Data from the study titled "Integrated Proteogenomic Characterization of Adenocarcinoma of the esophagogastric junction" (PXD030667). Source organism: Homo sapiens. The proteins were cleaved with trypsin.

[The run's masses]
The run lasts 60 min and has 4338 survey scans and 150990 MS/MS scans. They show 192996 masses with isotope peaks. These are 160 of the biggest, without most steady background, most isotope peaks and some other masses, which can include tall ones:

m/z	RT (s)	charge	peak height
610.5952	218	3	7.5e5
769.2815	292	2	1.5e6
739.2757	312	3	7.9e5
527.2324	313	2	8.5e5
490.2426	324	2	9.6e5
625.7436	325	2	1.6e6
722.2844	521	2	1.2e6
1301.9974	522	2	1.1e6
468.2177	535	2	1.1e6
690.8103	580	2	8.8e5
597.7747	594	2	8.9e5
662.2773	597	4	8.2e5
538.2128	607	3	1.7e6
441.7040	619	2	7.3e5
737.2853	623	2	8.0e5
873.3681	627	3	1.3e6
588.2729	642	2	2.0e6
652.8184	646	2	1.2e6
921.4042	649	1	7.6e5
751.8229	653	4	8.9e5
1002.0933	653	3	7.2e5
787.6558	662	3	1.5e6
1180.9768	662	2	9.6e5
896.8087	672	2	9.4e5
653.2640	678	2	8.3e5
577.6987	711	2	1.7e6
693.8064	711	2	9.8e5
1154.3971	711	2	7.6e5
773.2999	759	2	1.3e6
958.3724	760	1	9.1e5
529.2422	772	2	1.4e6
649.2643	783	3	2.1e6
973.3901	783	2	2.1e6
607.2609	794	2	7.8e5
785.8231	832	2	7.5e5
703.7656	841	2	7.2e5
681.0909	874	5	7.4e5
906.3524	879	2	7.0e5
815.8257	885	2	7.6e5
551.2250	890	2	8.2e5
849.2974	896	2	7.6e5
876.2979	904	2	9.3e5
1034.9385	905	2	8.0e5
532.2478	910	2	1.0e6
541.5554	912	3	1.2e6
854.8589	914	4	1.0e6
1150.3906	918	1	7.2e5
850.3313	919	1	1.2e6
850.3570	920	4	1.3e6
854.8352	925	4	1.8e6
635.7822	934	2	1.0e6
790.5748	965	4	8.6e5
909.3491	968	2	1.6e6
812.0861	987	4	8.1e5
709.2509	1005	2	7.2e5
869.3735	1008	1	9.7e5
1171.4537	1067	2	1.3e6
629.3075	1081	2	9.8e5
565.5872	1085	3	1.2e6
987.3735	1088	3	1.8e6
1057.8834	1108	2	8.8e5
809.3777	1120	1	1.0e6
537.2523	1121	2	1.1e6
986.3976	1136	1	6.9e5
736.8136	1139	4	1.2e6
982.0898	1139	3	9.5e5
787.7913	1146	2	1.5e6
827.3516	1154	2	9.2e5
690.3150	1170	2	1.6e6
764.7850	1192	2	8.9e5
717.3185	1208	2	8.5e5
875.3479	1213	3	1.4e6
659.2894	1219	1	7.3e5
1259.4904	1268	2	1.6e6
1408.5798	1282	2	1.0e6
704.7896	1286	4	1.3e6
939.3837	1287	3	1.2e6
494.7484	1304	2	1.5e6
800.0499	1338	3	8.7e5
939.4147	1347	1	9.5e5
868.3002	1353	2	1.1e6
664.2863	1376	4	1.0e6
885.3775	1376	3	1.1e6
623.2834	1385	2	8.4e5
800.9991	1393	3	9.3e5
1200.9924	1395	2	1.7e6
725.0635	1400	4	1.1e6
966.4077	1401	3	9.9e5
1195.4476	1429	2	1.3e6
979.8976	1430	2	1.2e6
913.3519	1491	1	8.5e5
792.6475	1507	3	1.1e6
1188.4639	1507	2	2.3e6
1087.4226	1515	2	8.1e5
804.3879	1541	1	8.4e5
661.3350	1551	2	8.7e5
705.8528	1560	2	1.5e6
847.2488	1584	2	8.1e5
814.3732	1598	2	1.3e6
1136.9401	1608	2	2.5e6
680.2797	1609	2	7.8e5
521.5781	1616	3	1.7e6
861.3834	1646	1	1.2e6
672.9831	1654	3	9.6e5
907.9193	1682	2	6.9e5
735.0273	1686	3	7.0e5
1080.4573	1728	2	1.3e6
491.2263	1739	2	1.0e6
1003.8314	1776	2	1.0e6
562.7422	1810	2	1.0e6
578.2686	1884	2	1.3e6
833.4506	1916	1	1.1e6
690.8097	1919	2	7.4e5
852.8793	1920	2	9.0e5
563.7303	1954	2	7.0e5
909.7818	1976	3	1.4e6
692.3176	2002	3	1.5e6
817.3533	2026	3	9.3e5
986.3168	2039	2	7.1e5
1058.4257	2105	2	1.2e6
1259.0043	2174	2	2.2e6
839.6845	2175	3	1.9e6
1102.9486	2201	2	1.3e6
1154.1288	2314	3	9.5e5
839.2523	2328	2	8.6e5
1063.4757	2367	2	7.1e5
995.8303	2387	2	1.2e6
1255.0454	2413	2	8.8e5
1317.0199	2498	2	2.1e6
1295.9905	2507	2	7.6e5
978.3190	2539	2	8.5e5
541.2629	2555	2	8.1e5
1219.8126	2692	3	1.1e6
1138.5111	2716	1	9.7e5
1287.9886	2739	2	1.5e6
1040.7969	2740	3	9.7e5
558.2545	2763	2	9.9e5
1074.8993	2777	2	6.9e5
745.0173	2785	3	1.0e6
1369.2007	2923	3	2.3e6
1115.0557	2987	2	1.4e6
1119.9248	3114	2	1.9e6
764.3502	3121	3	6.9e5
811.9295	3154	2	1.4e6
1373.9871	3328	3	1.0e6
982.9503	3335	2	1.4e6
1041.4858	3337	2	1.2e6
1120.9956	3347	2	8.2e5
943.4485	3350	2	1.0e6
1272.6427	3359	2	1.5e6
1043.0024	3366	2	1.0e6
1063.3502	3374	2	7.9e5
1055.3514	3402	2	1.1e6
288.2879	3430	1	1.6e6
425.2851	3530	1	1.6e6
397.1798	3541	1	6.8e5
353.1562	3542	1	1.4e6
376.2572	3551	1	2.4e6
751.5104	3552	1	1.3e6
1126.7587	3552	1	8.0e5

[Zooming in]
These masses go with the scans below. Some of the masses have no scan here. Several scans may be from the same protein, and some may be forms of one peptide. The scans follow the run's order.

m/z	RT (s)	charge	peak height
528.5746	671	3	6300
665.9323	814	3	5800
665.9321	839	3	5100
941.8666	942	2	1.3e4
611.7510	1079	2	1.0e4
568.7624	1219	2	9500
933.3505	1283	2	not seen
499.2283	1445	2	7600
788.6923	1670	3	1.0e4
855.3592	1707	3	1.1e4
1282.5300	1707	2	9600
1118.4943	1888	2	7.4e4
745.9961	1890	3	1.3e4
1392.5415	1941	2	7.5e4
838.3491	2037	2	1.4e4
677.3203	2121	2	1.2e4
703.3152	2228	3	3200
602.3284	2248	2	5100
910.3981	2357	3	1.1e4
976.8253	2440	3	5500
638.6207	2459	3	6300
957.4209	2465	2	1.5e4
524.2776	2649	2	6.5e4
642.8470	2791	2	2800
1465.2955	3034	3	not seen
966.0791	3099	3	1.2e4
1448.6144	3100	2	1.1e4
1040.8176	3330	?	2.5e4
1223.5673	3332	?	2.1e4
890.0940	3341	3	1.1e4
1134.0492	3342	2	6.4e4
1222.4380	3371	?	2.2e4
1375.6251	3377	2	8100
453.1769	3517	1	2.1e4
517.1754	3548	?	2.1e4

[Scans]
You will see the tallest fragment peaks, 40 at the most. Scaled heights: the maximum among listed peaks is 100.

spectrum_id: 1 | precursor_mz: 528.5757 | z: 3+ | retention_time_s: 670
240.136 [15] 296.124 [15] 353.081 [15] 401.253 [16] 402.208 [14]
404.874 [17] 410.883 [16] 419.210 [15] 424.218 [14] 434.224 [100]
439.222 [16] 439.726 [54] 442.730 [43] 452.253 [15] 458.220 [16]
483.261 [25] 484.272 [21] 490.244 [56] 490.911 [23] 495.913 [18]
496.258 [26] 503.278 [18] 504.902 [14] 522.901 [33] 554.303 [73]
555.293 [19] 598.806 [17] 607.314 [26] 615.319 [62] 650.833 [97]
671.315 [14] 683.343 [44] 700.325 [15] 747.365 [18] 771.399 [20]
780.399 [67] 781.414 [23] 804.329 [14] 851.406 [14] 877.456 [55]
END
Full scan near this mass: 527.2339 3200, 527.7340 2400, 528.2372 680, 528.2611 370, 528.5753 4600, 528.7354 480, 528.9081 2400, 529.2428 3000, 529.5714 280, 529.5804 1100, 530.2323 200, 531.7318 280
Rank 1: unknown

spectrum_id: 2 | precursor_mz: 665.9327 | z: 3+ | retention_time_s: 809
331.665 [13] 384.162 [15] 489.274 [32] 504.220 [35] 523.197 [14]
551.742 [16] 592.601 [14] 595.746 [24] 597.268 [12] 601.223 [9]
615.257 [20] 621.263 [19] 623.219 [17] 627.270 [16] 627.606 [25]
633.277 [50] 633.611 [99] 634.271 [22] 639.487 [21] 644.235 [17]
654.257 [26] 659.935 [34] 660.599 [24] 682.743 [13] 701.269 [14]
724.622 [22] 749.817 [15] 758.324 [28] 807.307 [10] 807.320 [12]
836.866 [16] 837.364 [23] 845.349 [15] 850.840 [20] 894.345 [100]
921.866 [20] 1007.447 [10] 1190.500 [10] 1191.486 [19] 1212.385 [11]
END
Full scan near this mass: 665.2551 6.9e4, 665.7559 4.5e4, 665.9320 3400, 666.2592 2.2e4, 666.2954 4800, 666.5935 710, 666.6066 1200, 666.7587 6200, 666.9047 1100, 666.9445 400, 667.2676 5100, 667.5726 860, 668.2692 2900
Rank 1: AHSSPDLDS[Phospho]GSEEDGKER
Chance of being right: 50%
Other contenders: AHSSPDLDSGS[Phospho]EEDGKER - 40%
The fragments leave the site open.
Source protein: Leucine-rich repeats and immunoglobulin-like domains protein 3 (LRIG3, Q6UXM1)
Assigned peaks, taking the likeliest candidate: y4 = 489.274, y12²⁺ = 701.269, y14²⁺ +PD = 807.320, y15²⁺ +S = 850.840, y16²⁺ +S = 894.345, y7-NH3 = 845.349, y11-H3PO4 = 1190.500, y11-H3PO4²⁺ = 595.746, y14-H3PO4²⁺ = 758.324, b12-H2O²⁺ = 623.219, parent-H3PO4³⁺ = 633.277, parent-H2O³⁺ = 659.935, parent-H3PO4³⁺ iso1 = 633.611

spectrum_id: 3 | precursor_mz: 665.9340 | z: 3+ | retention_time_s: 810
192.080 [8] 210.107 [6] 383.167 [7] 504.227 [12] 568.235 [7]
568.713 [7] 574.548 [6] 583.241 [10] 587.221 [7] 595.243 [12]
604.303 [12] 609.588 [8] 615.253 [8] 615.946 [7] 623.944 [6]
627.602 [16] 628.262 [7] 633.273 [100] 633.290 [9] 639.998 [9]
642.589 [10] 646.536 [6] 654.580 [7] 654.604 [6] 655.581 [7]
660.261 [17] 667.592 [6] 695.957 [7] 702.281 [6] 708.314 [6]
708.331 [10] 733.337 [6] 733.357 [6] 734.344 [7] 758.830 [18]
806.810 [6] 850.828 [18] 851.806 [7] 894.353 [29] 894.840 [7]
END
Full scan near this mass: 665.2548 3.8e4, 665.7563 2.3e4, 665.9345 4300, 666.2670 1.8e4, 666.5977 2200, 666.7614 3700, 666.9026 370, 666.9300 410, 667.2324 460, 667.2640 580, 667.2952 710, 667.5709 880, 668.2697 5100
Rank 1: AHSSPDLDS[Phospho]GSEEDGKER
Chance of being right: 50%
Other contenders: AHSSPDLDSGS[Phospho]EEDGKER - 40%
The fragments leave the site open.
Source protein: Leucine-rich repeats and immunoglobulin-like domains protein 3 (LRIG3, Q6UXM1)
Assigned peaks, taking the likeliest candidate: y5 = 604.303, y6 +E = 733.357, y10²⁺ = 587.221, y15²⁺ = 850.828, y16²⁺ +S = 894.353, b4 = 383.167, b6 +PD = 595.243, b7 +L = 708.331, b12-H3PO4²⁺ = 583.241, parent-H3PO4³⁺ = 633.273, parent-NH3³⁺ = 660.261

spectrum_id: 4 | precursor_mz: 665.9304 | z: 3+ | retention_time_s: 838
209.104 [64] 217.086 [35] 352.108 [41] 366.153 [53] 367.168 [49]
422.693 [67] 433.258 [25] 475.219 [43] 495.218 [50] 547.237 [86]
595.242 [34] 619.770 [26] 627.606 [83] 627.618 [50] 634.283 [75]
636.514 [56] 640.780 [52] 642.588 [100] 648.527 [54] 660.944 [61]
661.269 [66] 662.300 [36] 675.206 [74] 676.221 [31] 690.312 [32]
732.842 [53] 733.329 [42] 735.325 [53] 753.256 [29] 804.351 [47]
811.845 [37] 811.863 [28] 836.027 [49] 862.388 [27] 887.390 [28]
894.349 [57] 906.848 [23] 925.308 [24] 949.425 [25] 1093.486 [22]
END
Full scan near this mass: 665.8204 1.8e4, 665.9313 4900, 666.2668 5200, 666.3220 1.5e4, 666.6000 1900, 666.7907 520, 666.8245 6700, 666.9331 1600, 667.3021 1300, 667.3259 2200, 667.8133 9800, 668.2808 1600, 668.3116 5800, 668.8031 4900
Rank 1: AHSS[Phospho]PDLDSGSEEDGKER
Chance of being right: 65%
Other contenders: AHS[Phospho]SPDLDSGSEEDGKER - 20%
The fragments leave the site open.
Source protein: Leucine-rich repeats and immunoglobulin-like domains protein 3 (LRIG3, Q6UXM1)
Assigned peaks, taking the likeliest candidate: y7 = 862.388, y8 +S = 949.425, y8²⁺ = 475.219, y10 +SG = 1093.486, y10²⁺ = 547.237, y16²⁺ = 894.349, b2 +AH = 209.104, b6 = 675.206, y7-H2O²⁺ = 422.693, y9-NH3²⁺ = 495.218, b7-H3PO4 = 690.312

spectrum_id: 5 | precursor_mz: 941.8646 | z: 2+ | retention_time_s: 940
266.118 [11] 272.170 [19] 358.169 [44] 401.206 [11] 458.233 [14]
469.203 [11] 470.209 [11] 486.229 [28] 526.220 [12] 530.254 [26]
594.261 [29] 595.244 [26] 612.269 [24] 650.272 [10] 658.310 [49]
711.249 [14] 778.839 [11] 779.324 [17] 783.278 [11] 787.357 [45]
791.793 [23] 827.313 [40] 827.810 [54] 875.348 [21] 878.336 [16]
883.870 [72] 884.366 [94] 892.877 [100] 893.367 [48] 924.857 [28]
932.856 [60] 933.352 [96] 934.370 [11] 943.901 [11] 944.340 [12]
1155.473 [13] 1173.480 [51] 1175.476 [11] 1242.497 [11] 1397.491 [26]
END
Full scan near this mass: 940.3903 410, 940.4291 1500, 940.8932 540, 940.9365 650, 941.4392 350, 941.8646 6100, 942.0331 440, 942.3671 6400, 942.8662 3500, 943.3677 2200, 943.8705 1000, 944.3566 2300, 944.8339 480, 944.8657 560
Rank 1: QTAGQGS[Phospho]PC[Carbamidomethyl]EEQEEPR
Chance of being right: 99%
Source protein: Histone-lysine N-methyltransferase 2D (KMT2D, O14686)
Assigned peaks: y2 +PR = 272.170, y3 +E = 401.206, y4 +E = 530.254, y5 +Q = 658.310, y6 +E = 787.357, y9 +PC[Carbamidomethyl]E = 1173.480, y11 +GS[Phospho] = 1397.491, y13²⁺ +GQ = 791.793, y14²⁺ +A = 827.313, b4 = 358.169, b5 +Q = 486.229, y9-H2O = 1155.473, y10-H3PO4 = 1242.497, y11-H3PO4²⁺ = 650.272, y13-NH3²⁺ = 783.278, b5-NH3 = 469.203, b6-NH3 = 526.220, b7-H3PO4 = 612.269, a5 = 458.233, parent-H3PO4²⁺ = 892.877, parent-H2O²⁺ = 932.856, parent-NH3²⁺ = 933.352, y14²⁺ iso1 = 827.810

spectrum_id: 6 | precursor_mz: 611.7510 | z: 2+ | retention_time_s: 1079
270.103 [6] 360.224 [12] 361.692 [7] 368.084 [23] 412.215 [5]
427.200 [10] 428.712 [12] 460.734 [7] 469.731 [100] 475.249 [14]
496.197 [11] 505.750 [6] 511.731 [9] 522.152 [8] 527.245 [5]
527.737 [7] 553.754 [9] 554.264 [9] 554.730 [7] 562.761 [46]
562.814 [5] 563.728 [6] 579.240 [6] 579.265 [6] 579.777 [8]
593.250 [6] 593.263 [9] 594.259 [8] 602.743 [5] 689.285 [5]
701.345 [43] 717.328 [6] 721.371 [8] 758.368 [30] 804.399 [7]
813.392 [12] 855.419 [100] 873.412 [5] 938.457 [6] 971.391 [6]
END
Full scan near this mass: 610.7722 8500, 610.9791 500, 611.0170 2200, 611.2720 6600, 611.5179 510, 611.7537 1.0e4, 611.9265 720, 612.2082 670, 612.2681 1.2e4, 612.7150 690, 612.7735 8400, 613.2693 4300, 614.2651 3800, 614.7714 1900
Rank 1: ADT[Phospho]PGPEDGGVK
Chance of being right: 99%
Source protein: Histone-lysine N-methyltransferase 2D (KMT2D, O14686)
Assigned peaks: y4 = 360.224, y5 +D = 475.249, y7 +PE = 701.345, y8 +G = 758.368, y9 +P = 855.419, b3 +ADT[Phospho] = 368.084, y10-H3PO4 = 938.457, y10-H3PO4²⁺ = 469.731, y11-H3PO4²⁺ = 527.245, parent-H3PO4²⁺ = 562.761, parent-H2O²⁺ = 602.743

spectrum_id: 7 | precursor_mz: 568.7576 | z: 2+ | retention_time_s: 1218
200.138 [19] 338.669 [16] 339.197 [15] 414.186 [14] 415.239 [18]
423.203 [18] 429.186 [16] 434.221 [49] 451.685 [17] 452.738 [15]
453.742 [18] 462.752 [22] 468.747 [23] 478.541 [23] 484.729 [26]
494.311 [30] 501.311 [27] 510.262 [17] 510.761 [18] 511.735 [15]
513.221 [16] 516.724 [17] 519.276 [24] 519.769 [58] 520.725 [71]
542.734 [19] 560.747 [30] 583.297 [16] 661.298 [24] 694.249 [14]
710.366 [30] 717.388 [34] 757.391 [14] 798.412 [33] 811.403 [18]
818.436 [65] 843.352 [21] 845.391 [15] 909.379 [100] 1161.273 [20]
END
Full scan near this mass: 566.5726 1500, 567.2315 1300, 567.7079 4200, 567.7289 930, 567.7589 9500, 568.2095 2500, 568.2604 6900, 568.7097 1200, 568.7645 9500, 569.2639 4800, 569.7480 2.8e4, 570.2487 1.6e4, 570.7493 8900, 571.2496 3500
Rank 1: NLTM[Oxidation]S[Phospho]PLHK
Chance of being right: 98%
Source protein: Histone-lysine N-methyltransferase 2D (KMT2D, O14686)
Assigned peaks: y4 = 494.311, y5 +S[Phospho] = 661.298, y7 +TM[Oxidation] = 909.379, y8²⁺ +L = 511.735, y6-H3PO4 = 710.366, y7-H3PO4 = 811.403, y7-CH4SO = 845.391, y8-H3PO4²⁺ = 462.752, a2 = 200.138, parent-H3PO4²⁺ = 519.769

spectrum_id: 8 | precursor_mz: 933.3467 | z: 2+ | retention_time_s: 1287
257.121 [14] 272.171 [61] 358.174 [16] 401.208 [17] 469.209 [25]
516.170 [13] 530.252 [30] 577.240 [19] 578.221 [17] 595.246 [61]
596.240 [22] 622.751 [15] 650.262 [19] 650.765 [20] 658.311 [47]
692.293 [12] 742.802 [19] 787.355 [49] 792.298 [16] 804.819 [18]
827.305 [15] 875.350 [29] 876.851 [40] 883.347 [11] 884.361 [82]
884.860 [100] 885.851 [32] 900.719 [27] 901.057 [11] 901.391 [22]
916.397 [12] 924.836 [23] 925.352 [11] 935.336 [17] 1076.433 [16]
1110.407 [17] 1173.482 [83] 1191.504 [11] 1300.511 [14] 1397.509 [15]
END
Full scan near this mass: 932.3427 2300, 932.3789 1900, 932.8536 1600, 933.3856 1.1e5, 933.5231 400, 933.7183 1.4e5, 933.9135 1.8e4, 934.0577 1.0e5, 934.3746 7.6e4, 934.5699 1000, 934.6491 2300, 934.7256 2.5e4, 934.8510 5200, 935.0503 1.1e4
Against scan 5, the neutral mass is about 17.04 Da lighter. Recurring here: that scan's y2, y3, y4, y5, y6, y9, y11 and y14²⁺.
Rank 1: [Gln->pyro-Glu]-QTAGQGS[Phospho]PC[Carbamidomethyl]EEQEEPR
Chance of being right: 99%
Source protein: Histone-lysine N-methyltransferase 2D (KMT2D, O14686)
Assigned peaks: y2 +PR = 272.171, y3 +E = 401.208, y4 +E = 530.252, y5 +Q = 658.311, y6 +E = 787.355, y7 +E = 916.397, y8 +C[Carbamidomethyl] = 1076.433, y9 +P = 1173.482, y11 +GS[Phospho] = 1397.509, y14²⁺ +AGQ = 827.305, b5 = 469.209, y11-H3PO4²⁺ = 650.262, y13-H3PO4²⁺ = 742.802, b7-H3PO4 = 595.246, b8-H3PO4 = 692.293, b11-H3PO4 = 1110.407, parent-H3PO4²⁺ = 884.361, parent-NH3²⁺ = 924.836, internal AGQ = 257.121, internal TAGQ = 358.174, internal PC[Carbamidomethyl]EE = 516.170, y11-H3PO4²⁺ iso1 = 650.765, parent-H3PO4²⁺ iso1 = 884.860

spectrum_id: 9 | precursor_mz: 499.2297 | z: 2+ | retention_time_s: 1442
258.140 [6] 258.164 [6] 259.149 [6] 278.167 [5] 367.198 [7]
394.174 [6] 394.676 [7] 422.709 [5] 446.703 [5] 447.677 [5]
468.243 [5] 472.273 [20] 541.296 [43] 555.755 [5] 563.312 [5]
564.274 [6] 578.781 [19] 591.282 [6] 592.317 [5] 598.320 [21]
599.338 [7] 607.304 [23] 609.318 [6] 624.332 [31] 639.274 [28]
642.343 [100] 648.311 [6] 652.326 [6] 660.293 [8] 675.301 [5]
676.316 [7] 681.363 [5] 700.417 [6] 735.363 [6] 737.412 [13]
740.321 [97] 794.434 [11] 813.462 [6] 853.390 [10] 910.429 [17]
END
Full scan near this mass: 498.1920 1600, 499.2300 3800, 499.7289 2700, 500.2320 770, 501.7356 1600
Rank 1: SGITS[Phospho]PVEK
Chance of being right: 99%
Source protein: Histone-lysine N-methyltransferase 2D (KMT2D, O14686)
Assigned peaks: y4 = 472.273, y5 +S[Phospho] = 639.274, y6 +T = 740.321, y7 +I = 853.390, y8 +G = 910.429, y5-H3PO4 = 541.296, y6-H3PO4 = 642.343, b7-H3PO4 = 624.332

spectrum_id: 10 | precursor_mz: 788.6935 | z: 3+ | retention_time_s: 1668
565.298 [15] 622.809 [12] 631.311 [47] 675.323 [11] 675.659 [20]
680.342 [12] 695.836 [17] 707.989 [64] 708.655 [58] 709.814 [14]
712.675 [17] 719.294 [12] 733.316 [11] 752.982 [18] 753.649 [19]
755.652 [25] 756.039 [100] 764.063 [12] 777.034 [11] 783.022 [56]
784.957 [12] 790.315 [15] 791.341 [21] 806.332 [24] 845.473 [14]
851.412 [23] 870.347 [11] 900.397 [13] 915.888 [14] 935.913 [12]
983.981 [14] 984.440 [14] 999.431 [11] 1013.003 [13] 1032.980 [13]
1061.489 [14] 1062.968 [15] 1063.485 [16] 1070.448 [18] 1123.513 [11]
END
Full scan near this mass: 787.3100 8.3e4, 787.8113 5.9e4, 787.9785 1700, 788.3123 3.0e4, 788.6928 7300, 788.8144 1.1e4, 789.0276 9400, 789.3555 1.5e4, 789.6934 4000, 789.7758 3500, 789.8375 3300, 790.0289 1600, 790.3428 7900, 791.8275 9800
Rank 1: LEGPVS[Phospho]PDVEPGKEETEESKK
Chance of being right: 90%
Source protein: Histone-lysine N-methyltransferase 2D (KMT2D, O14686)
Assigned peaks: y11²⁺ = 631.311, y12²⁺ +E = 695.836, y15²⁺ +PDV = 851.412, y17²⁺ +VS[Phospho] = 984.440, y18²⁺ +P = 1032.980, y19²⁺ +G = 1061.489, y19³⁺ = 707.989, y11-NH3²⁺ = 622.809, y18-H3PO4²⁺ = 983.981, b6-H3PO4 = 565.298, parent-H3PO4³⁺ = 756.039, parent-NH3³⁺ = 783.022

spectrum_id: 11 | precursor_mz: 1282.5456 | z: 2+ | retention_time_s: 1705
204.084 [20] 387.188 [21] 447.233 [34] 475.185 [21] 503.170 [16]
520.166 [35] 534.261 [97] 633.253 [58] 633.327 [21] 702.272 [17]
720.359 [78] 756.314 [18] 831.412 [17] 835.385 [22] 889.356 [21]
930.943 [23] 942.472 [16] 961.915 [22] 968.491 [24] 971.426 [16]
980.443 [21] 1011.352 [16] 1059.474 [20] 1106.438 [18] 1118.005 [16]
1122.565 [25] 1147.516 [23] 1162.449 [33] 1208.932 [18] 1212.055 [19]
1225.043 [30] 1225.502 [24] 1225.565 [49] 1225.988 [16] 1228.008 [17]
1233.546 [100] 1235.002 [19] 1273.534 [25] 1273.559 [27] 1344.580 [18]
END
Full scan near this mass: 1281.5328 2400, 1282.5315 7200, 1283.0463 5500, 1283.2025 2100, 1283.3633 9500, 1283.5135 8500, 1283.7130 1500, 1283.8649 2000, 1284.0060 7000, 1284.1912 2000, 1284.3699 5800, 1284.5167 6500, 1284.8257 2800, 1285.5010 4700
Rank 1: SSGSEGTPADTGDLS[Phospho]PGHGASAPSVSR
Chance of being right: 60%
Source protein: PWWP domain-containing protein 2B (PWWP2B, Q6NUJ5), if the peptide is right
Assigned peaks: y10 = 968.491, y12 +PG = 1122.565, b10 = 889.356, b13 +TGD = 1162.449, y20-H3PO4²⁺ = 930.943, y20-NH3²⁺ = 971.426, y24-H3PO4²⁺ = 1118.005, b9-H2O = 756.314, b15-H3PO4 = 1344.580, parent-H3PO4²⁺ = 1233.546, parent-H2O²⁺ = 1273.534, internal TGDL = 387.188

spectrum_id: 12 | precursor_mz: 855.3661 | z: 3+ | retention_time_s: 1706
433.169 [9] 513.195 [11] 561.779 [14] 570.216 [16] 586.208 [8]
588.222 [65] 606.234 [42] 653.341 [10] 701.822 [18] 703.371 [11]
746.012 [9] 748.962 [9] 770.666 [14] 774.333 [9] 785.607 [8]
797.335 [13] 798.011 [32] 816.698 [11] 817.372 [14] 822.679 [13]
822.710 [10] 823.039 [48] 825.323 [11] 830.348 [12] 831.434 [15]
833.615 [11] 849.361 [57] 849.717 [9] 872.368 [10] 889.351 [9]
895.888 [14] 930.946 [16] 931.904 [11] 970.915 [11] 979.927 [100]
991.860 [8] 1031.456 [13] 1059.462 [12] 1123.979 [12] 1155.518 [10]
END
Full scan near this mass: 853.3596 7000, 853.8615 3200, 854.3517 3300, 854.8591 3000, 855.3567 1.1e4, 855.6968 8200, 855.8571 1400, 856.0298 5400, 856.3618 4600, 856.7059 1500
Rank 1: SSGSEGTPADTGDLS[Phospho]PGHGASAPSVSR
Chance of being right: 90%
Source protein: PWWP domain-containing protein 2B (PWWP2B, Q6NUJ5)
Assigned peaks: y7 = 703.371, y9 +GA = 831.434, y12²⁺ +PGH = 561.779, y14²⁺ +LS[Phospho] = 701.822, y18²⁺ = 895.888, y20²⁺ +PA = 979.927, b7 = 606.234, b9 +PA = 774.333, b10 +D = 889.351, y20-H3PO4²⁺ = 930.946, y20-H2O²⁺ = 970.915, b7-H2O = 588.222, parent-H3PO4³⁺ = 822.710, parent-H2O³⁺ = 849.361

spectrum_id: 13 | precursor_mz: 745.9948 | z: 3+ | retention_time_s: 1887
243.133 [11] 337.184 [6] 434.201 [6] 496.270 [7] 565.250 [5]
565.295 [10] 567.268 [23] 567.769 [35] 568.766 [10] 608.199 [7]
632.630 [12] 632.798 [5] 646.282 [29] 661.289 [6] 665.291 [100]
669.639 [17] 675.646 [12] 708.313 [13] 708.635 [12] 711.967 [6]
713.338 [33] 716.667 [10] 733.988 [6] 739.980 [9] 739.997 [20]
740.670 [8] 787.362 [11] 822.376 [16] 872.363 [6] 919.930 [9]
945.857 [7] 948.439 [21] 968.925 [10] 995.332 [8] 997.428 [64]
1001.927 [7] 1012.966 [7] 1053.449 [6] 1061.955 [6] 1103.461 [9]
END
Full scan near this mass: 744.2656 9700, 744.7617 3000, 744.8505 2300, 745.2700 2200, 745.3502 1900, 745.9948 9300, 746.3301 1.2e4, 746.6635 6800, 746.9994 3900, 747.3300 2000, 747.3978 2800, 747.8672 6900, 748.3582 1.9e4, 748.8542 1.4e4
Compared with scan 10, the neutral mass is about 128.10 Da lighter. Moved by the same mass, divided by the ion's charge: scan 10's y11²⁺ to 567.268 (y10²⁺ here), y15²⁺ to 787.362 (y14²⁺ here), y18²⁺ to 968.925 (y17²⁺ here), y19²⁺ to 997.428 (y18²⁺ here), y19³⁺ to 665.291 (y18³⁺ here).
Rank 1: LEGPVS[Phospho]PDVEPGKEETEESK
Chance of being right: 90%
Source protein: Histone-lysine N-methyltransferase 2D (KMT2D, O14686)
Assigned peaks: y10²⁺ = 567.268, y14²⁺ = 787.362, y17²⁺ +PVS[Phospho] = 968.925, y17³⁺ = 646.282, y18²⁺ +G = 997.428, y18³⁺ = 665.291, y19²⁺ +E = 1061.955, b2 +LE = 243.133, b5 +GPV = 496.270, b10 = 1103.461, b18²⁺ = 1001.927, y17-H3PO4²⁺ = 919.930, y18-H3PO4²⁺ = 948.439, y19-H3PO4²⁺ = 1012.966, y19-NH3²⁺ = 1053.449, b6-H3PO4 = 565.295, parent-H3PO4³⁺ = 713.338, parent-H2O³⁺ = 739.997

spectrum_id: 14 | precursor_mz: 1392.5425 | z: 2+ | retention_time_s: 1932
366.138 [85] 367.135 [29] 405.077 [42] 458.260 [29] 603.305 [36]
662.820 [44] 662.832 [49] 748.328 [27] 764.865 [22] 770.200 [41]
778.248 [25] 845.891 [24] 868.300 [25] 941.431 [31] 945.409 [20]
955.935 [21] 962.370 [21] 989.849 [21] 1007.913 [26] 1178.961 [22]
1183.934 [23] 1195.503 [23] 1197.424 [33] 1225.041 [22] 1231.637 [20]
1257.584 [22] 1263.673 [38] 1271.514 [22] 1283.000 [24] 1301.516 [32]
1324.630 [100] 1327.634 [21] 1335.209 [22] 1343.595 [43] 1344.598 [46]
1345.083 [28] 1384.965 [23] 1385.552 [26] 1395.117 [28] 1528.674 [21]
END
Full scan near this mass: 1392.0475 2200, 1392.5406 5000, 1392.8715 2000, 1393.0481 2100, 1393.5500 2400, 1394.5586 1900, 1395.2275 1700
Rank 1: unassigned

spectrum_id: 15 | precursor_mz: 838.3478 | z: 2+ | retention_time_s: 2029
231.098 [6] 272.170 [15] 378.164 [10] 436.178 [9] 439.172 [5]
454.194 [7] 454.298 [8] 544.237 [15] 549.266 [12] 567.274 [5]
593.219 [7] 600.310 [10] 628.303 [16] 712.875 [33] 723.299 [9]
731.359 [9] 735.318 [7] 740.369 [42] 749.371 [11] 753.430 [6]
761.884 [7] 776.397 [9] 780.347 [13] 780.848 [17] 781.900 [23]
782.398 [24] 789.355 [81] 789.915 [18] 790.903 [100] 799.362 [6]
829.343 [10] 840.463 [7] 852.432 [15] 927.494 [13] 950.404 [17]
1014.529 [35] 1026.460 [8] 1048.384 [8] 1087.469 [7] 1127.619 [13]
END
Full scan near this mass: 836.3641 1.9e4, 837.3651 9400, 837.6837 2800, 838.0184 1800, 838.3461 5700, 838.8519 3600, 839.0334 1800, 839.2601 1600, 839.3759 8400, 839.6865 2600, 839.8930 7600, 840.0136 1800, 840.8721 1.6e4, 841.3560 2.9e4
Rank 1: TEFLHSQNS[Phospho]LS[Phospho]PR
Chance of being right: 50%
Other contenders: TEFLHS[Phospho]QNSLS[Phospho]PR - 45%
The fragments leave the site open.
Source protein: Signal-induced proliferation-associated protein 1 (SIPA1, Q96FS4)
Assigned peaks, taking the likeliest candidate: y2 +PR = 272.170, y3 +S[Phospho] = 439.172, y8 = 1048.384, y9²⁺ +H = 593.219, y11²⁺ +FL = 723.299, b2 +TE = 231.098, b3 +F = 378.164, b5 +LH = 628.303, y6-H3PO4 = 735.318, y8-H3PO4 = 950.404, y9-H3PO4 = 1087.469, y9-H3PO4²⁺ = 544.237, b9-H3PO4 = 1026.460, a5 = 600.310, parent-H3PO4²⁺ = 789.355, parent-H2O²⁺ = 829.343

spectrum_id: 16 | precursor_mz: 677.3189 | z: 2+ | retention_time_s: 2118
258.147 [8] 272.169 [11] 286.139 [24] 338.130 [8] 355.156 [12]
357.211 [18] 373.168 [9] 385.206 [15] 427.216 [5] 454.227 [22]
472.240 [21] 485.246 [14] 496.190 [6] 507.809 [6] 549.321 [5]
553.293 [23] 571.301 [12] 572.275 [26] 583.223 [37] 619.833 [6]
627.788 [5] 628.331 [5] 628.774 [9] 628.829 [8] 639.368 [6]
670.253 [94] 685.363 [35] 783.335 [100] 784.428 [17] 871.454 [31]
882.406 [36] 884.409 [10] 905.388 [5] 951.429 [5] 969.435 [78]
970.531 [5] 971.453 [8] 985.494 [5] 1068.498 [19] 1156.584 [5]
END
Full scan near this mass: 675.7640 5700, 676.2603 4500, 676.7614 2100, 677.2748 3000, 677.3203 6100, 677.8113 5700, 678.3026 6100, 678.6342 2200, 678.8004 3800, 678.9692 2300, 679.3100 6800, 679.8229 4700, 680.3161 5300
Rank 1: VGEVSVLSSGS[Phospho]PR
Chance of being right: 98%
Source protein: Histone-lysine N-methyltransferase 2D (KMT2D, O14686)
Assigned peaks: y2 +PR = 272.169, y4 +GS[Phospho] = 496.190, y5 +S = 583.223, y6 +S = 670.253, y7 +L = 783.335, y8 +V = 882.406, y9 +S = 969.435, y10 +V = 1068.498, y12²⁺ +GE = 627.788, b3 +VGE = 286.139, b4 +V = 385.206, b5 +S = 472.240, b6 +V = 571.301, y5-H3PO4 = 485.246, y6-H3PO4 = 572.275, y7-H3PO4 = 685.363, y8-H3PO4 = 784.428, y9-H3PO4 = 871.454, y9-H2O = 951.429, y10-H3PO4 = 970.531, y12-H3PO4 = 1156.584, b5-H2O = 454.227, b6-H2O = 553.293, a3 = 258.147, a4 = 357.211, parent-H3PO4²⁺ = 628.331, internal GEVS = 373.168

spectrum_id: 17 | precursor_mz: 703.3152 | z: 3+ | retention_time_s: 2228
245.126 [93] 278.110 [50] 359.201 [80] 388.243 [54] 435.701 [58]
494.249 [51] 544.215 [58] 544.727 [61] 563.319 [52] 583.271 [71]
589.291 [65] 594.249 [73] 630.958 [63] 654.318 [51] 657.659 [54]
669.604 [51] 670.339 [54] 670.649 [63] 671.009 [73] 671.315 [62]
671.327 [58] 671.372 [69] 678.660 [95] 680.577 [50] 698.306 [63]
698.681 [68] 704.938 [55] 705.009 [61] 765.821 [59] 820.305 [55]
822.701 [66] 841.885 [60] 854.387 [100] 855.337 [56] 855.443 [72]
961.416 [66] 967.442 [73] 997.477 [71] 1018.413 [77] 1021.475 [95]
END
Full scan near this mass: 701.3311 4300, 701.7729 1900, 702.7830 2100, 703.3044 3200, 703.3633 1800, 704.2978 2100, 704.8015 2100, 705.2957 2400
Rank 1: RRS[Phospho]S[Phospho]AQLQGC[Carbamidomethyl]LLSC[Carbamidomethyl]GVR
Chance of being right: 25%
Other contenders: RRSS[Phospho]AQLQGC[Carbamidomethyl]LLS[Phospho]C[Carbamidomethyl]GVR - 15%; RRS[Phospho]SAQLQGC[Carbamidomethyl]LLS[Phospho]C[Carbamidomethyl]GVR - 15%
The fragments leave the site open.
Source protein: Isoform 2 of Diacylglycerol kinase zeta (DGKZ, Q13574-1), if the peptide is right
Assigned peaks, taking the likeliest candidate: y9 = 1021.475, b8²⁺ = 544.215, b12²⁺ = 765.821, parent-H3PO4³⁺ = 670.649

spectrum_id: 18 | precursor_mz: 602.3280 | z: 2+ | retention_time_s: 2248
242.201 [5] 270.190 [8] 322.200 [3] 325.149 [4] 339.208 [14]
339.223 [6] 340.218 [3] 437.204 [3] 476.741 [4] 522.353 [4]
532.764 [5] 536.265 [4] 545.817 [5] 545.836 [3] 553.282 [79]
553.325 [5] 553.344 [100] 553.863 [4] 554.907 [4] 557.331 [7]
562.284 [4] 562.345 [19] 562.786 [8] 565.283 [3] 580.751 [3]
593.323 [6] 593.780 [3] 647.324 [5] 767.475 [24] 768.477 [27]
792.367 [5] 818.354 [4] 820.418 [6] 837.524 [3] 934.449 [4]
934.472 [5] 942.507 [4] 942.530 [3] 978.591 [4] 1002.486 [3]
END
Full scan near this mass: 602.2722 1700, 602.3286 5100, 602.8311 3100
Rank 1: RLS[Phospho]PLPVVSR
Chance of being right: 50%
Source protein: Histone-lysine N-methyltransferase 2D (KMT2D, O14686), if the peptide is right
Assigned peaks: y5 = 557.331, y7 +PL = 767.475, y8 +S[Phospho] = 934.472, b2 +RL = 270.190, b5 +S[Phospho]PL = 647.324, b8 +PVV = 942.507, b3-H3PO4 = 339.208, a2 = 242.201, parent-H3PO4²⁺ = 553.344, parent-H2O²⁺ = 593.323

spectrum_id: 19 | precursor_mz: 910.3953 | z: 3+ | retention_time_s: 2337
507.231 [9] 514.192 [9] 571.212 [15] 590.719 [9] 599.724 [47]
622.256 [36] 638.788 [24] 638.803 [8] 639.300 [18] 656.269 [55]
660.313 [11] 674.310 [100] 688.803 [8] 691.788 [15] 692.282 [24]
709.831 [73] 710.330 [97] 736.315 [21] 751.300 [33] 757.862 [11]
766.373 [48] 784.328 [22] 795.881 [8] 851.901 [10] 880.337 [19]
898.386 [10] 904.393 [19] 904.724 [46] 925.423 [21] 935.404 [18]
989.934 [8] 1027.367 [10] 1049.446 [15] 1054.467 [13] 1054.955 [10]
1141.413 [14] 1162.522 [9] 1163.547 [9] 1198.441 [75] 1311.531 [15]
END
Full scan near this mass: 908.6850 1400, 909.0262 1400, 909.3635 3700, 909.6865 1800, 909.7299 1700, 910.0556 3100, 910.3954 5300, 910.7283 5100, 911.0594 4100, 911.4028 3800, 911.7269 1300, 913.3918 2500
Rank 1: no confident match

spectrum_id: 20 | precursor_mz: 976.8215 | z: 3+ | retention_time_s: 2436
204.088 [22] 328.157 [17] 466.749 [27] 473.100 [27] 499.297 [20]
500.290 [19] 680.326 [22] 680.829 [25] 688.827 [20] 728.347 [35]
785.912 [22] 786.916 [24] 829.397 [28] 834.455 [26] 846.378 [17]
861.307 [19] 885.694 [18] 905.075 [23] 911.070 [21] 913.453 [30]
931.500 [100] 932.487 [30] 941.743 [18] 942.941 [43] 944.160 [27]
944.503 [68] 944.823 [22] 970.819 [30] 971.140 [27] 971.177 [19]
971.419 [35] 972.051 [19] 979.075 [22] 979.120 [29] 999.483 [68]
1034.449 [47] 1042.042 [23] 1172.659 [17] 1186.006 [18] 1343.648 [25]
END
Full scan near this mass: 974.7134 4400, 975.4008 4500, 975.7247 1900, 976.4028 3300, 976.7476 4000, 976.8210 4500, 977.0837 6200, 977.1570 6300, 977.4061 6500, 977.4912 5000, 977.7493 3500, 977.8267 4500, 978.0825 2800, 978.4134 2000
Rank 1: RPSQLPS[Phospho]PSSQLPTEAQLPPTHPGTPK
Chance of being right: 65%
Other contenders: RPS[Phospho]QLPSPSSQLPTEAQLPPTHPGTPK - 10%
The fragments leave the site open.
Source protein: Histone-lysine N-methyltransferase 2D (KMT2D, O14686), if the peptide is right
Assigned peaks, taking the likeliest candidate: y5 = 499.297, y8 +PTH = 834.455, y9 +P = 931.500, y11 +QL = 1172.659, y15²⁺ = 785.912, y20²⁺ = 1042.042, b7 = 846.378, b13²⁺ = 728.347, b17²⁺ = 942.941, b18²⁺ +L = 999.483, b9-H3PO4 = 932.487, b9-H3PO4²⁺ = 466.749, parent-H3PO4³⁺ = 944.160, parent-H2O³⁺ = 970.819, parent-NH3³⁺ = 971.140, parent-H3PO4³⁺ iso1 = 944.503

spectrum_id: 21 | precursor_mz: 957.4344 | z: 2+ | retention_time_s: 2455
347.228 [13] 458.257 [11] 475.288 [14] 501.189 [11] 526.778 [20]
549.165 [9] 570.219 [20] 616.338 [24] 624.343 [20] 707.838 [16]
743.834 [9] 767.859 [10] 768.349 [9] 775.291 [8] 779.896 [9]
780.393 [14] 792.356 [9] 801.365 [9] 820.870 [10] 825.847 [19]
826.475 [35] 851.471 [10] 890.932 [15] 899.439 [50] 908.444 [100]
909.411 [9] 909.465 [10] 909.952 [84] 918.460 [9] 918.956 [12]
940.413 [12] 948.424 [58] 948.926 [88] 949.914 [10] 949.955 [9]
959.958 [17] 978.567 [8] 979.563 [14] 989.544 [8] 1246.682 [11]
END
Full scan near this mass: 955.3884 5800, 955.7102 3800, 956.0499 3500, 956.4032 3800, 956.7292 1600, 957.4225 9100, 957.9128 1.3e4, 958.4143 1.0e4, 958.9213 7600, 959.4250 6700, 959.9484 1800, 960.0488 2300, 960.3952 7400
Rank 1: EQQDS[Phospho]PGNKDFLQSLK
Chance of being right: 90%
Source protein: Alpha-2-antiplasmin (SERPINF2, P08697)
Assigned peaks: y3 +SLK = 347.228, y4 +Q = 475.288, y8 = 978.567, y11 +PGN = 1246.682, b4 = 501.189, y4-NH3 = 458.257, y14-H3PO4²⁺ = 779.896, b5-H3PO4 = 570.219, parent-H3PO4²⁺ = 908.444, parent-H2O²⁺ = 948.424, parent-NH3²⁺ = 948.926, y14-H3PO4²⁺ iso1 = 780.393

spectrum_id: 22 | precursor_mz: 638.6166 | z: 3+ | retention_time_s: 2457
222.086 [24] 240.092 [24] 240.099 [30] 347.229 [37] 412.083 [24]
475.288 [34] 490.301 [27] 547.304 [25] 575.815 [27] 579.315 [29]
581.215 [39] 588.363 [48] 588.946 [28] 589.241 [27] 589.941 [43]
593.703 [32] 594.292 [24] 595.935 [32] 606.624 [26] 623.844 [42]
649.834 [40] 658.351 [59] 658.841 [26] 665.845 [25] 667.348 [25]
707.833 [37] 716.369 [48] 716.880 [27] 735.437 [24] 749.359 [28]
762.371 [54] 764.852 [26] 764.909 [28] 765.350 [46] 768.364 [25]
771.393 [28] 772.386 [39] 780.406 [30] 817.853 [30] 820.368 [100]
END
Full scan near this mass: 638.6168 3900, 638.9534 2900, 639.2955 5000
Rank 1: EQQDS[Phospho]PGNKDFLQSLK
Chance of being right: 90%
Source protein: Alpha-2-antiplasmin (SERPINF2, P08697)
Assigned peaks: y3 +SLK = 347.229, y4 +Q = 475.288, y5 +L = 588.363, y6 +F = 735.437, y11²⁺ = 623.844, y13²⁺ +DS[Phospho] = 764.852, y12-H3PO4²⁺ = 658.351, y14-NH3²⁺ = 820.368, b2-H2O = 240.099, b10-H2O²⁺ = 581.215, y13²⁺ iso1 = 765.350

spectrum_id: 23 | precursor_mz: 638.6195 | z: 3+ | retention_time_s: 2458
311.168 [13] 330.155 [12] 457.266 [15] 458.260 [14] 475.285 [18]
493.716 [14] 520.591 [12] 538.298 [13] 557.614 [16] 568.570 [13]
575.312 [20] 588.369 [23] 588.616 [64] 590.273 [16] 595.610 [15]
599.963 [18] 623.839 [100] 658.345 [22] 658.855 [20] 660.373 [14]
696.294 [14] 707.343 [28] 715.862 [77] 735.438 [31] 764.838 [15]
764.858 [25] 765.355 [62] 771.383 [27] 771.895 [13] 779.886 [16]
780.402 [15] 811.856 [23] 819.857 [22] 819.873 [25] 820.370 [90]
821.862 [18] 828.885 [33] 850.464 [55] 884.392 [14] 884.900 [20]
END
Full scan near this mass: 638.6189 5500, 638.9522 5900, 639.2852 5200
Same precursor as scan 22 and at about the same time. The peaks in common include that scan's y4, y5, y6, y11²⁺ and y13²⁺.
Rank 1: EQQDS[Phospho]PGNKDFLQSLK
Chance of being right: 99%
Source protein: Alpha-2-antiplasmin (SERPINF2, P08697)
Assigned peaks: y4 = 475.285, y5 +L = 588.369, y6 +F = 735.438, y7 +D = 850.464, y10²⁺ +GNK = 575.312, y11²⁺ +P = 623.839, y12²⁺ +S[Phospho] = 707.343, y13²⁺ +D = 764.858, y14²⁺ +Q = 828.885, y15³⁺ +Q = 595.610, b15²⁺ = 884.392, y4-NH3 = 458.260, y9-NH3²⁺ = 538.298, y12-H3PO4²⁺ = 658.345, y13-H3PO4²⁺ = 715.862, y14-H3PO4²⁺ = 779.886, y14-H2O²⁺ = 819.873, y14-NH3²⁺ = 820.370, b15²⁺ iso1 = 884.900

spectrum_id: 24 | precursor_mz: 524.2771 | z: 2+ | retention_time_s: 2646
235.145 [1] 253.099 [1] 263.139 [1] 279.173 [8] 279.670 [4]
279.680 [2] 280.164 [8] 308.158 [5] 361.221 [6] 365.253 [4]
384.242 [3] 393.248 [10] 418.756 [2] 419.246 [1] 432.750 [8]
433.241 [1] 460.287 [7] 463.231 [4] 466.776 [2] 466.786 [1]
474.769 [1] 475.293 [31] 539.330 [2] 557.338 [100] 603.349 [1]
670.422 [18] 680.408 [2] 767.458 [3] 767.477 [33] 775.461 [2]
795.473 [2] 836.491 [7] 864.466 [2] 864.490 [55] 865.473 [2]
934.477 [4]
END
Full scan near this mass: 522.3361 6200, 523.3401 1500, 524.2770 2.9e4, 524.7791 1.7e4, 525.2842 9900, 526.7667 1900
Rank 1: LS[Phospho]PLPVVSR
Chance of being right: 99%
Source protein: Histone-lysine N-methyltransferase 2D (KMT2D, O14686)
Assigned peaks: y3 +VSR = 361.221, y4 +V = 460.287, y5 +P = 557.338, y5²⁺ = 279.173, y6 +L = 670.422, y7 +P = 767.477, y7²⁺ = 384.242, y8 +S[Phospho] = 934.477, y5-H2O = 539.330, y8-H3PO4 = 836.491, y8-H3PO4²⁺ = 418.756, b3-H3PO4 = 280.164, b4-H3PO4 = 393.248, parent-H3PO4²⁺ = 475.293

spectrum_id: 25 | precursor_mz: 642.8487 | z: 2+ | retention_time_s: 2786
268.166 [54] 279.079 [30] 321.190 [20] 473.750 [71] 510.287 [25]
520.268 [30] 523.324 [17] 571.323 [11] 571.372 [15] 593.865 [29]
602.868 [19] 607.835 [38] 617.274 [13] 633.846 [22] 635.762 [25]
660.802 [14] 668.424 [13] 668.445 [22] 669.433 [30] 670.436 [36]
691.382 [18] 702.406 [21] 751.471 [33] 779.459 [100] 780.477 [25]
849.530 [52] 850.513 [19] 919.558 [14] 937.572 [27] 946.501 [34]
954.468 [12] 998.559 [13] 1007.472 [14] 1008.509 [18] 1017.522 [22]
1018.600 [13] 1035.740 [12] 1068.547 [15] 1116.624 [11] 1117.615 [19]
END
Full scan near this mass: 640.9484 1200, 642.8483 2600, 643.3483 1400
Rank 1: APVAPT[Phospho]PPTLIK
Chance of being right: 99%
Source protein: Histone-lysine N-methyltransferase 2D (KMT2D, O14686)
Assigned peaks: y5 = 571.372, y6 +P = 668.424, y8 +PT[Phospho] = 946.501, y8²⁺ = 473.750, y9 +A = 1017.522, y10 +V = 1116.624, b3 +APV = 268.166, b6 +APT[Phospho] = 617.274, y7-H3PO4 = 751.471, y9-H3PO4 = 919.558, b4-H2O = 321.190, parent-H3PO4²⁺ = 593.865, parent-H2O²⁺ = 633.846

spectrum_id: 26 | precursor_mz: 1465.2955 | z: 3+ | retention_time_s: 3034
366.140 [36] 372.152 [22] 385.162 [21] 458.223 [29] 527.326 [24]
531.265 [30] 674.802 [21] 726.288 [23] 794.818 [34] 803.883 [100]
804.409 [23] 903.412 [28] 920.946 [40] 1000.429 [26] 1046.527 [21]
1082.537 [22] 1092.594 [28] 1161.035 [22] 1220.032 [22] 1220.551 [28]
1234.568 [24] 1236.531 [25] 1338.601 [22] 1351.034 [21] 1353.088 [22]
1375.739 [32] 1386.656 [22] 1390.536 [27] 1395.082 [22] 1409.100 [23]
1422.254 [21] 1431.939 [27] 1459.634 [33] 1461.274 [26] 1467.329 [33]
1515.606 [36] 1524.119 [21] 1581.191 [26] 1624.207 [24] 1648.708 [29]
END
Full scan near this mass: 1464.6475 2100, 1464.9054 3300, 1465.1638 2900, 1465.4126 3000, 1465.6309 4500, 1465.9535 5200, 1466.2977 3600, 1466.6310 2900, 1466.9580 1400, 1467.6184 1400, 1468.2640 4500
Rank 1: HEAS[Phospho]AQIDEIVGETASEADSSETSVSEKENGHEKDDDVIR
Chance of being right: 45%
Assigned peaks: y24²⁺ = 1338.601, b13 = 1459.634, y26-NH3²⁺ = 1409.100

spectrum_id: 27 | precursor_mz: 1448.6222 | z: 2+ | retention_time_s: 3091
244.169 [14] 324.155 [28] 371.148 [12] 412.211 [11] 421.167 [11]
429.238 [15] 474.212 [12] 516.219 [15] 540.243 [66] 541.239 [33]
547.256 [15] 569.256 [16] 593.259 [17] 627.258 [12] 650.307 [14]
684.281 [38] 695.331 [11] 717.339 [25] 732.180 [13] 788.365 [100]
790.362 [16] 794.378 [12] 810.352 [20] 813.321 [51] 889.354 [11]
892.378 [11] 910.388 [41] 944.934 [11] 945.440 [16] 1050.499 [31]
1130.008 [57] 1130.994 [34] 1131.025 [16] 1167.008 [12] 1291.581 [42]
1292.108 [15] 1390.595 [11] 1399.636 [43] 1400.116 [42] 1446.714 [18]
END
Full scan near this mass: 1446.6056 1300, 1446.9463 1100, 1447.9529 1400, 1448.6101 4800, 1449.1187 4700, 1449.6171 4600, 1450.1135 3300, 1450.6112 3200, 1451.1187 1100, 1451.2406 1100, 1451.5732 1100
Rank 1: FS[Phospho]PPEPGDTPTDEPDALYVAC[Carbamidomethyl]QGQPK
Chance of being right: 90%
Source protein: Histone-lysine N-methyltransferase 2D (KMT2D, O14686)
Assigned peaks: y4 = 429.238, y6 +C[Carbamidomethyl]Q = 717.339, y7 +A = 788.365, y9 +YV = 1050.499, y13 = 1446.714, y17²⁺ = 944.934, y21²⁺ = 1130.008, y24²⁺ +PPE = 1291.581, y4-NH3 = 412.211, b5-H3PO4 = 540.243, b9-H3PO4 = 910.388, parent-H3PO4²⁺ = 1399.636, internal PPE = 324.155, internal PGDTPT = 569.256, y17²⁺ iso1 = 945.440

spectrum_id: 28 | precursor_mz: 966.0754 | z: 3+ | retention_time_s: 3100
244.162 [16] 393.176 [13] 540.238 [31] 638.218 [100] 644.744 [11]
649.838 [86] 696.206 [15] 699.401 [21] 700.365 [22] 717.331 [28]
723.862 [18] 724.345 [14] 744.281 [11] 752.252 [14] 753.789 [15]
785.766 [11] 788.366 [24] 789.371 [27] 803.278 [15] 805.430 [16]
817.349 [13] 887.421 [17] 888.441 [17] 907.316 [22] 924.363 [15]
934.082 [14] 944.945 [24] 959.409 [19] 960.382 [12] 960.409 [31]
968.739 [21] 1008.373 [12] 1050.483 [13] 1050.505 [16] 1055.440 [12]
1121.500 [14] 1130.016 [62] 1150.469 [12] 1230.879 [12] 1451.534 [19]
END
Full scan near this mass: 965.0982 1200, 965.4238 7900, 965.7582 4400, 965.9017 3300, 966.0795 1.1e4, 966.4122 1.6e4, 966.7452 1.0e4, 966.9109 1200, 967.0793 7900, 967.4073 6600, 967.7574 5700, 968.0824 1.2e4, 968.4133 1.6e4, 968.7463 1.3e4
Same neutral mass as scan 27, in a different charge state and at about the same time. The peaks in common include that scan's y6, y7, y9, y17²⁺ and y21²⁺.
Rank 1: FS[Phospho]PPEPGDTPTDEPDALYVAC[Carbamidomethyl]QGQPK
Chance of being right: 90%
Source protein: Histone-lysine N-methyltransferase 2D (KMT2D, O14686)
Assigned peaks: y2 +PK = 244.162, y6 = 717.331, y7 +A = 788.366, y9 +YV = 1050.505, y13²⁺ = 723.862, y17²⁺ = 944.945, y21²⁺ = 1130.016, b5 = 638.218, b8 +PGD = 907.316, b9 +T = 1008.373, y16-H2O²⁺ = 887.421, y21-NH3²⁺ = 1121.500, b5-H3PO4 = 540.238, parent-NH3³⁺ = 960.409

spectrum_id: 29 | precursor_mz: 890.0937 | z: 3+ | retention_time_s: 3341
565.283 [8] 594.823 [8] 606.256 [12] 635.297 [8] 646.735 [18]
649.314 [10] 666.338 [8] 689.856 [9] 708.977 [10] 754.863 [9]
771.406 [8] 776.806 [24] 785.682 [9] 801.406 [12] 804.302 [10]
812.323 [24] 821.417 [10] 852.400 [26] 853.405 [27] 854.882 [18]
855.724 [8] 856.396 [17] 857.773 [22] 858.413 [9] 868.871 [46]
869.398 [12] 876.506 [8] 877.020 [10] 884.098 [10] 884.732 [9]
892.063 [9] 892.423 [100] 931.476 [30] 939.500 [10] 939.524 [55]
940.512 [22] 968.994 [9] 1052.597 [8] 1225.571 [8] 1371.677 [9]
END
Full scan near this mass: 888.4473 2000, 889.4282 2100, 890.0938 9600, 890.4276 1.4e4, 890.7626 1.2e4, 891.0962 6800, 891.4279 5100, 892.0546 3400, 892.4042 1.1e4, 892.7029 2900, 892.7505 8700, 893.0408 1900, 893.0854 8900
Rank 1: IPLFNTDVDNLEGKT[Phospho]PPVFASEGK
Chance of being right: 60%
Source protein: Pseudouridylate synthase 7 homolog (PUS7, Q96PZ0), if the peptide is right
Assigned peaks: y9 = 931.476, y12²⁺ +GKT[Phospho] = 649.314, y23³⁺ = 852.400, b7 = 801.406, b12 = 1371.677, b15²⁺ +GKT[Phospho] = 869.398, parent-H2O³⁺ = 884.098

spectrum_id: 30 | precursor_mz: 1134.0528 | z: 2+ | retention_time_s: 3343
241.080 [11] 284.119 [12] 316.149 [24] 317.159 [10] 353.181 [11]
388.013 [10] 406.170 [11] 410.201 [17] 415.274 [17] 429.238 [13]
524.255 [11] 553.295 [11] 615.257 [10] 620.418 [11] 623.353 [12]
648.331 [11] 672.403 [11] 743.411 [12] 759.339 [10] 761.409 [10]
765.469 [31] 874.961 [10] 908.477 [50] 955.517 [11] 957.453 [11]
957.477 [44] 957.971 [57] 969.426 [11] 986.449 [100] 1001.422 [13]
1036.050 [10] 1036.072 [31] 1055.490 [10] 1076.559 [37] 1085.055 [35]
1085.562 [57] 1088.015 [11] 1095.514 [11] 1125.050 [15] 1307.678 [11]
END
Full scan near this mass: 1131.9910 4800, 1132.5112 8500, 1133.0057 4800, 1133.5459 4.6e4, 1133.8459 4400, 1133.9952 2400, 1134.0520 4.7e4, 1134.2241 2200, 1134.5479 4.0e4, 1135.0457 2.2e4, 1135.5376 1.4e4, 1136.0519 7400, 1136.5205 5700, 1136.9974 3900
Rank 1: SLDLLAALPT[Phospho]PPHNQTEDVR
Chance of being right: 45%
Other contenders: SLDLLAALPTPPHNQT[Phospho]EDVR - 10%
The fragments leave the site open.
Source protein: Histone-lysine N-methyltransferase 2D (KMT2D, O14686), if the peptide is right
Assigned peaks, taking the likeliest candidate: y9 = 1095.514, b3 +SLD = 316.149, b4 +L = 429.238, parent-H3PO4²⁺ = 1085.055, parent-H2O²⁺ = 1125.050, parent-H3PO4²⁺ iso1 = 1085.562

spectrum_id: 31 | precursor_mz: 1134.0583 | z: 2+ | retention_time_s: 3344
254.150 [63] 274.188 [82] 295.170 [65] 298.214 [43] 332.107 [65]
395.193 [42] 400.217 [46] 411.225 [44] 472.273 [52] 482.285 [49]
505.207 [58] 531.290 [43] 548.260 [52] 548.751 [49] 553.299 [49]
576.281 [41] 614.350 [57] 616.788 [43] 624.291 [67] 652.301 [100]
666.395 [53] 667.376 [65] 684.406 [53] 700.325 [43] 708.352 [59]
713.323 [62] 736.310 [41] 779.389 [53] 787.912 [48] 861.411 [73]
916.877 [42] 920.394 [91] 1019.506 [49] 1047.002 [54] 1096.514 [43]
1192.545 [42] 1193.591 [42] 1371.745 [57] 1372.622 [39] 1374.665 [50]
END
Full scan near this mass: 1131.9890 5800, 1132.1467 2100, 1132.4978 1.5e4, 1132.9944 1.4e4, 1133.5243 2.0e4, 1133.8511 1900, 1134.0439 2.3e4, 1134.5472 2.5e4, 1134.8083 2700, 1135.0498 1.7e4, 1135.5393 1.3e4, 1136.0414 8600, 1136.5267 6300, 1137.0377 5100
Rank 1: S[Phospho]LDLLAALPTPPHNQTEDVR
Chance of being right: 90%
Source protein: Histone-lysine N-methyltransferase 2D (KMT2D, O14686)
Assigned peaks: y2 +VR = 274.188, y7 = 861.411, y14²⁺ = 787.912, b19²⁺ = 1047.002, y14-NH3²⁺ = 779.389, b4-H3PO4 = 411.225, b7-H3PO4 = 666.395

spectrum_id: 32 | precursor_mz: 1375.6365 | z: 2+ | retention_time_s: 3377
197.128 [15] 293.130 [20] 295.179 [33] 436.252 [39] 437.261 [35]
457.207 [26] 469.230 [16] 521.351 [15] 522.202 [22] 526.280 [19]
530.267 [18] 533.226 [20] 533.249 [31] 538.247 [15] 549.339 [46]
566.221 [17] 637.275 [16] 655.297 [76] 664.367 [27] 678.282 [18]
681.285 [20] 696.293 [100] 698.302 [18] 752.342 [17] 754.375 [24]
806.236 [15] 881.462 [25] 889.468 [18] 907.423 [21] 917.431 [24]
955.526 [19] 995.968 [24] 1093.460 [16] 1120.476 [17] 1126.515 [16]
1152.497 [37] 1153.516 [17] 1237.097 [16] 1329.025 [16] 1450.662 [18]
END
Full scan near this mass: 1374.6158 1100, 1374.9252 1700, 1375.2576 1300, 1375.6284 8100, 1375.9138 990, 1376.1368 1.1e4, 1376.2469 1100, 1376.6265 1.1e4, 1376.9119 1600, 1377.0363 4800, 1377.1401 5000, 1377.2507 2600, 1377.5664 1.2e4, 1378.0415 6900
Rank 1: GS[Phospho]PVLLDPEELAPVTPMEVYPEC[Carbamidomethyl]K
Chance of being right: 85%
Source protein: Histone-lysine N-methyltransferase 2D (KMT2D, O14686)
Assigned peaks: y4 = 533.249, y5 +Y = 696.293, y9 = 1152.497, y5-H2O = 678.282, y13-NH3²⁺ = 752.342, b5-H3PO4 = 436.252, b6-H3PO4 = 549.339, b7-H3PO4 = 664.367, internal PEEL = 469.230

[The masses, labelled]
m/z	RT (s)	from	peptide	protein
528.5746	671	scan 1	unlabelled	-
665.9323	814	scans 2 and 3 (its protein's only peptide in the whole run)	AHSSPDLDS[Phospho]GSEEDGKER (site uncertain)	LRIG3 (rests on one peptide)
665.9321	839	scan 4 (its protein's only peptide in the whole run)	AHSS[Phospho]PDLDSGSEEDGKER (site uncertain)	LRIG3 (rests on one peptide)
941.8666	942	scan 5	QTAGQGS[Phospho]PC[Carbamidomethyl]EEQEEPR	KMT2D
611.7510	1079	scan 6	ADT[Phospho]PGPEDGGVK	KMT2D
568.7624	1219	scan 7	NLTM[Oxidation]S[Phospho]PLHK	KMT2D
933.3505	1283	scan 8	[Gln->pyro-Glu]-QTAGQGS[Phospho]PC[Carbamidomethyl]EEQEEPR	KMT2D
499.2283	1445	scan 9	SGITS[Phospho]PVEK	KMT2D
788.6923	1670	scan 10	LEGPVS[Phospho]PDVEPGKEETEESKK	KMT2D
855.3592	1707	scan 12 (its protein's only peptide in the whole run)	SSGSEGTPADTGDLS[Phospho]PGHGASAPSVSR	PWWP2B (rests on one peptide)
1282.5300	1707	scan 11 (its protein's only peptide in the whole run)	SSGSEGTPADTGDLS[Phospho]PGHGASAPSVSR (uncertain)	PWWP2B, if the peptide is right (rests on one peptide)
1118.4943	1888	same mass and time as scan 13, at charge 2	LEGPVS[Phospho]PDVEPGKEETEESK	KMT2D
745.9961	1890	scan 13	LEGPVS[Phospho]PDVEPGKEETEESK	KMT2D
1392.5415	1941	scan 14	unlabelled	-
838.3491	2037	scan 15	TEFLHSQNS[Phospho]LS[Phospho]PR (site uncertain)	SIPA1
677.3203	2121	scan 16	VGEVSVLSSGS[Phospho]PR	KMT2D
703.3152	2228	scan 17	RRS[Phospho]S[Phospho]AQLQGC[Carbamidomethyl]LLSC[Carbamidomethyl]GVR (only a guess)	DGKZ, if the peptide is right
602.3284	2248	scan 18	RLS[Phospho]PLPVVSR (only a guess)	KMT2D, if the peptide is right
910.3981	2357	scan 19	unlabelled	-
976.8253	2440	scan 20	RPSQLPS[Phospho]PSSQLPTEAQLPPTHPGTPK (uncertain)	KMT2D, if the peptide is right
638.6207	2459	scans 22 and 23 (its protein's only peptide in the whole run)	EQQDS[Phospho]PGNKDFLQSLK	SERPINF2 (rests on one peptide)
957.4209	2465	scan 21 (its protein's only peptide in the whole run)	EQQDS[Phospho]PGNKDFLQSLK	SERPINF2 (rests on one peptide)
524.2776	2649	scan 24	LS[Phospho]PLPVVSR	KMT2D
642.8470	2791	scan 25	APVAPT[Phospho]PPTLIK	KMT2D
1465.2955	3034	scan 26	HEAS[Phospho]AQIDEIVGETASEADSSETSVSEKENGHEKDDDVIR (only a guess)	-
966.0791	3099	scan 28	FS[Phospho]PPEPGDTPTDEPDALYVAC[Carbamidomethyl]QGQPK	KMT2D
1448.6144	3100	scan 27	FS[Phospho]PPEPGDTPTDEPDALYVAC[Carbamidomethyl]QGQPK	KMT2D
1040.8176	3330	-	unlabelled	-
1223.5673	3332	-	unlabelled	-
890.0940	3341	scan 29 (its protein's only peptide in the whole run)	IPLFNTDVDNLEGKT[Phospho]PPVFASEGK (uncertain)	PUS7, if the peptide is right (rests on one peptide)
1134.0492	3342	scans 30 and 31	S[Phospho]LDLLAALPTPPHNQTEDVR	KMT2D
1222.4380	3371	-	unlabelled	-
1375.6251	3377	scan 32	GS[Phospho]PVLLDPEELAPVTPMEVYPEC[Carbamidomethyl]K	KMT2D
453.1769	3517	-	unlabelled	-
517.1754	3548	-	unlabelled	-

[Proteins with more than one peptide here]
- Scans 5, 6, 7, 8, 9, 10, 13, 16, 24, 25, 27, 28, 31 and 32: 12 peptides of Histone-lysine N-methyltransferase 2D (KMT2D, O14686). These scans cover residues 38-50, 372-397, 653-661, 1150-1201, 1602-1610, 1666-1686, 1841-1852, 2636-2644 and 4673-4692 of its 5537 residues. Scans 18, 20 and 30 may belong here too.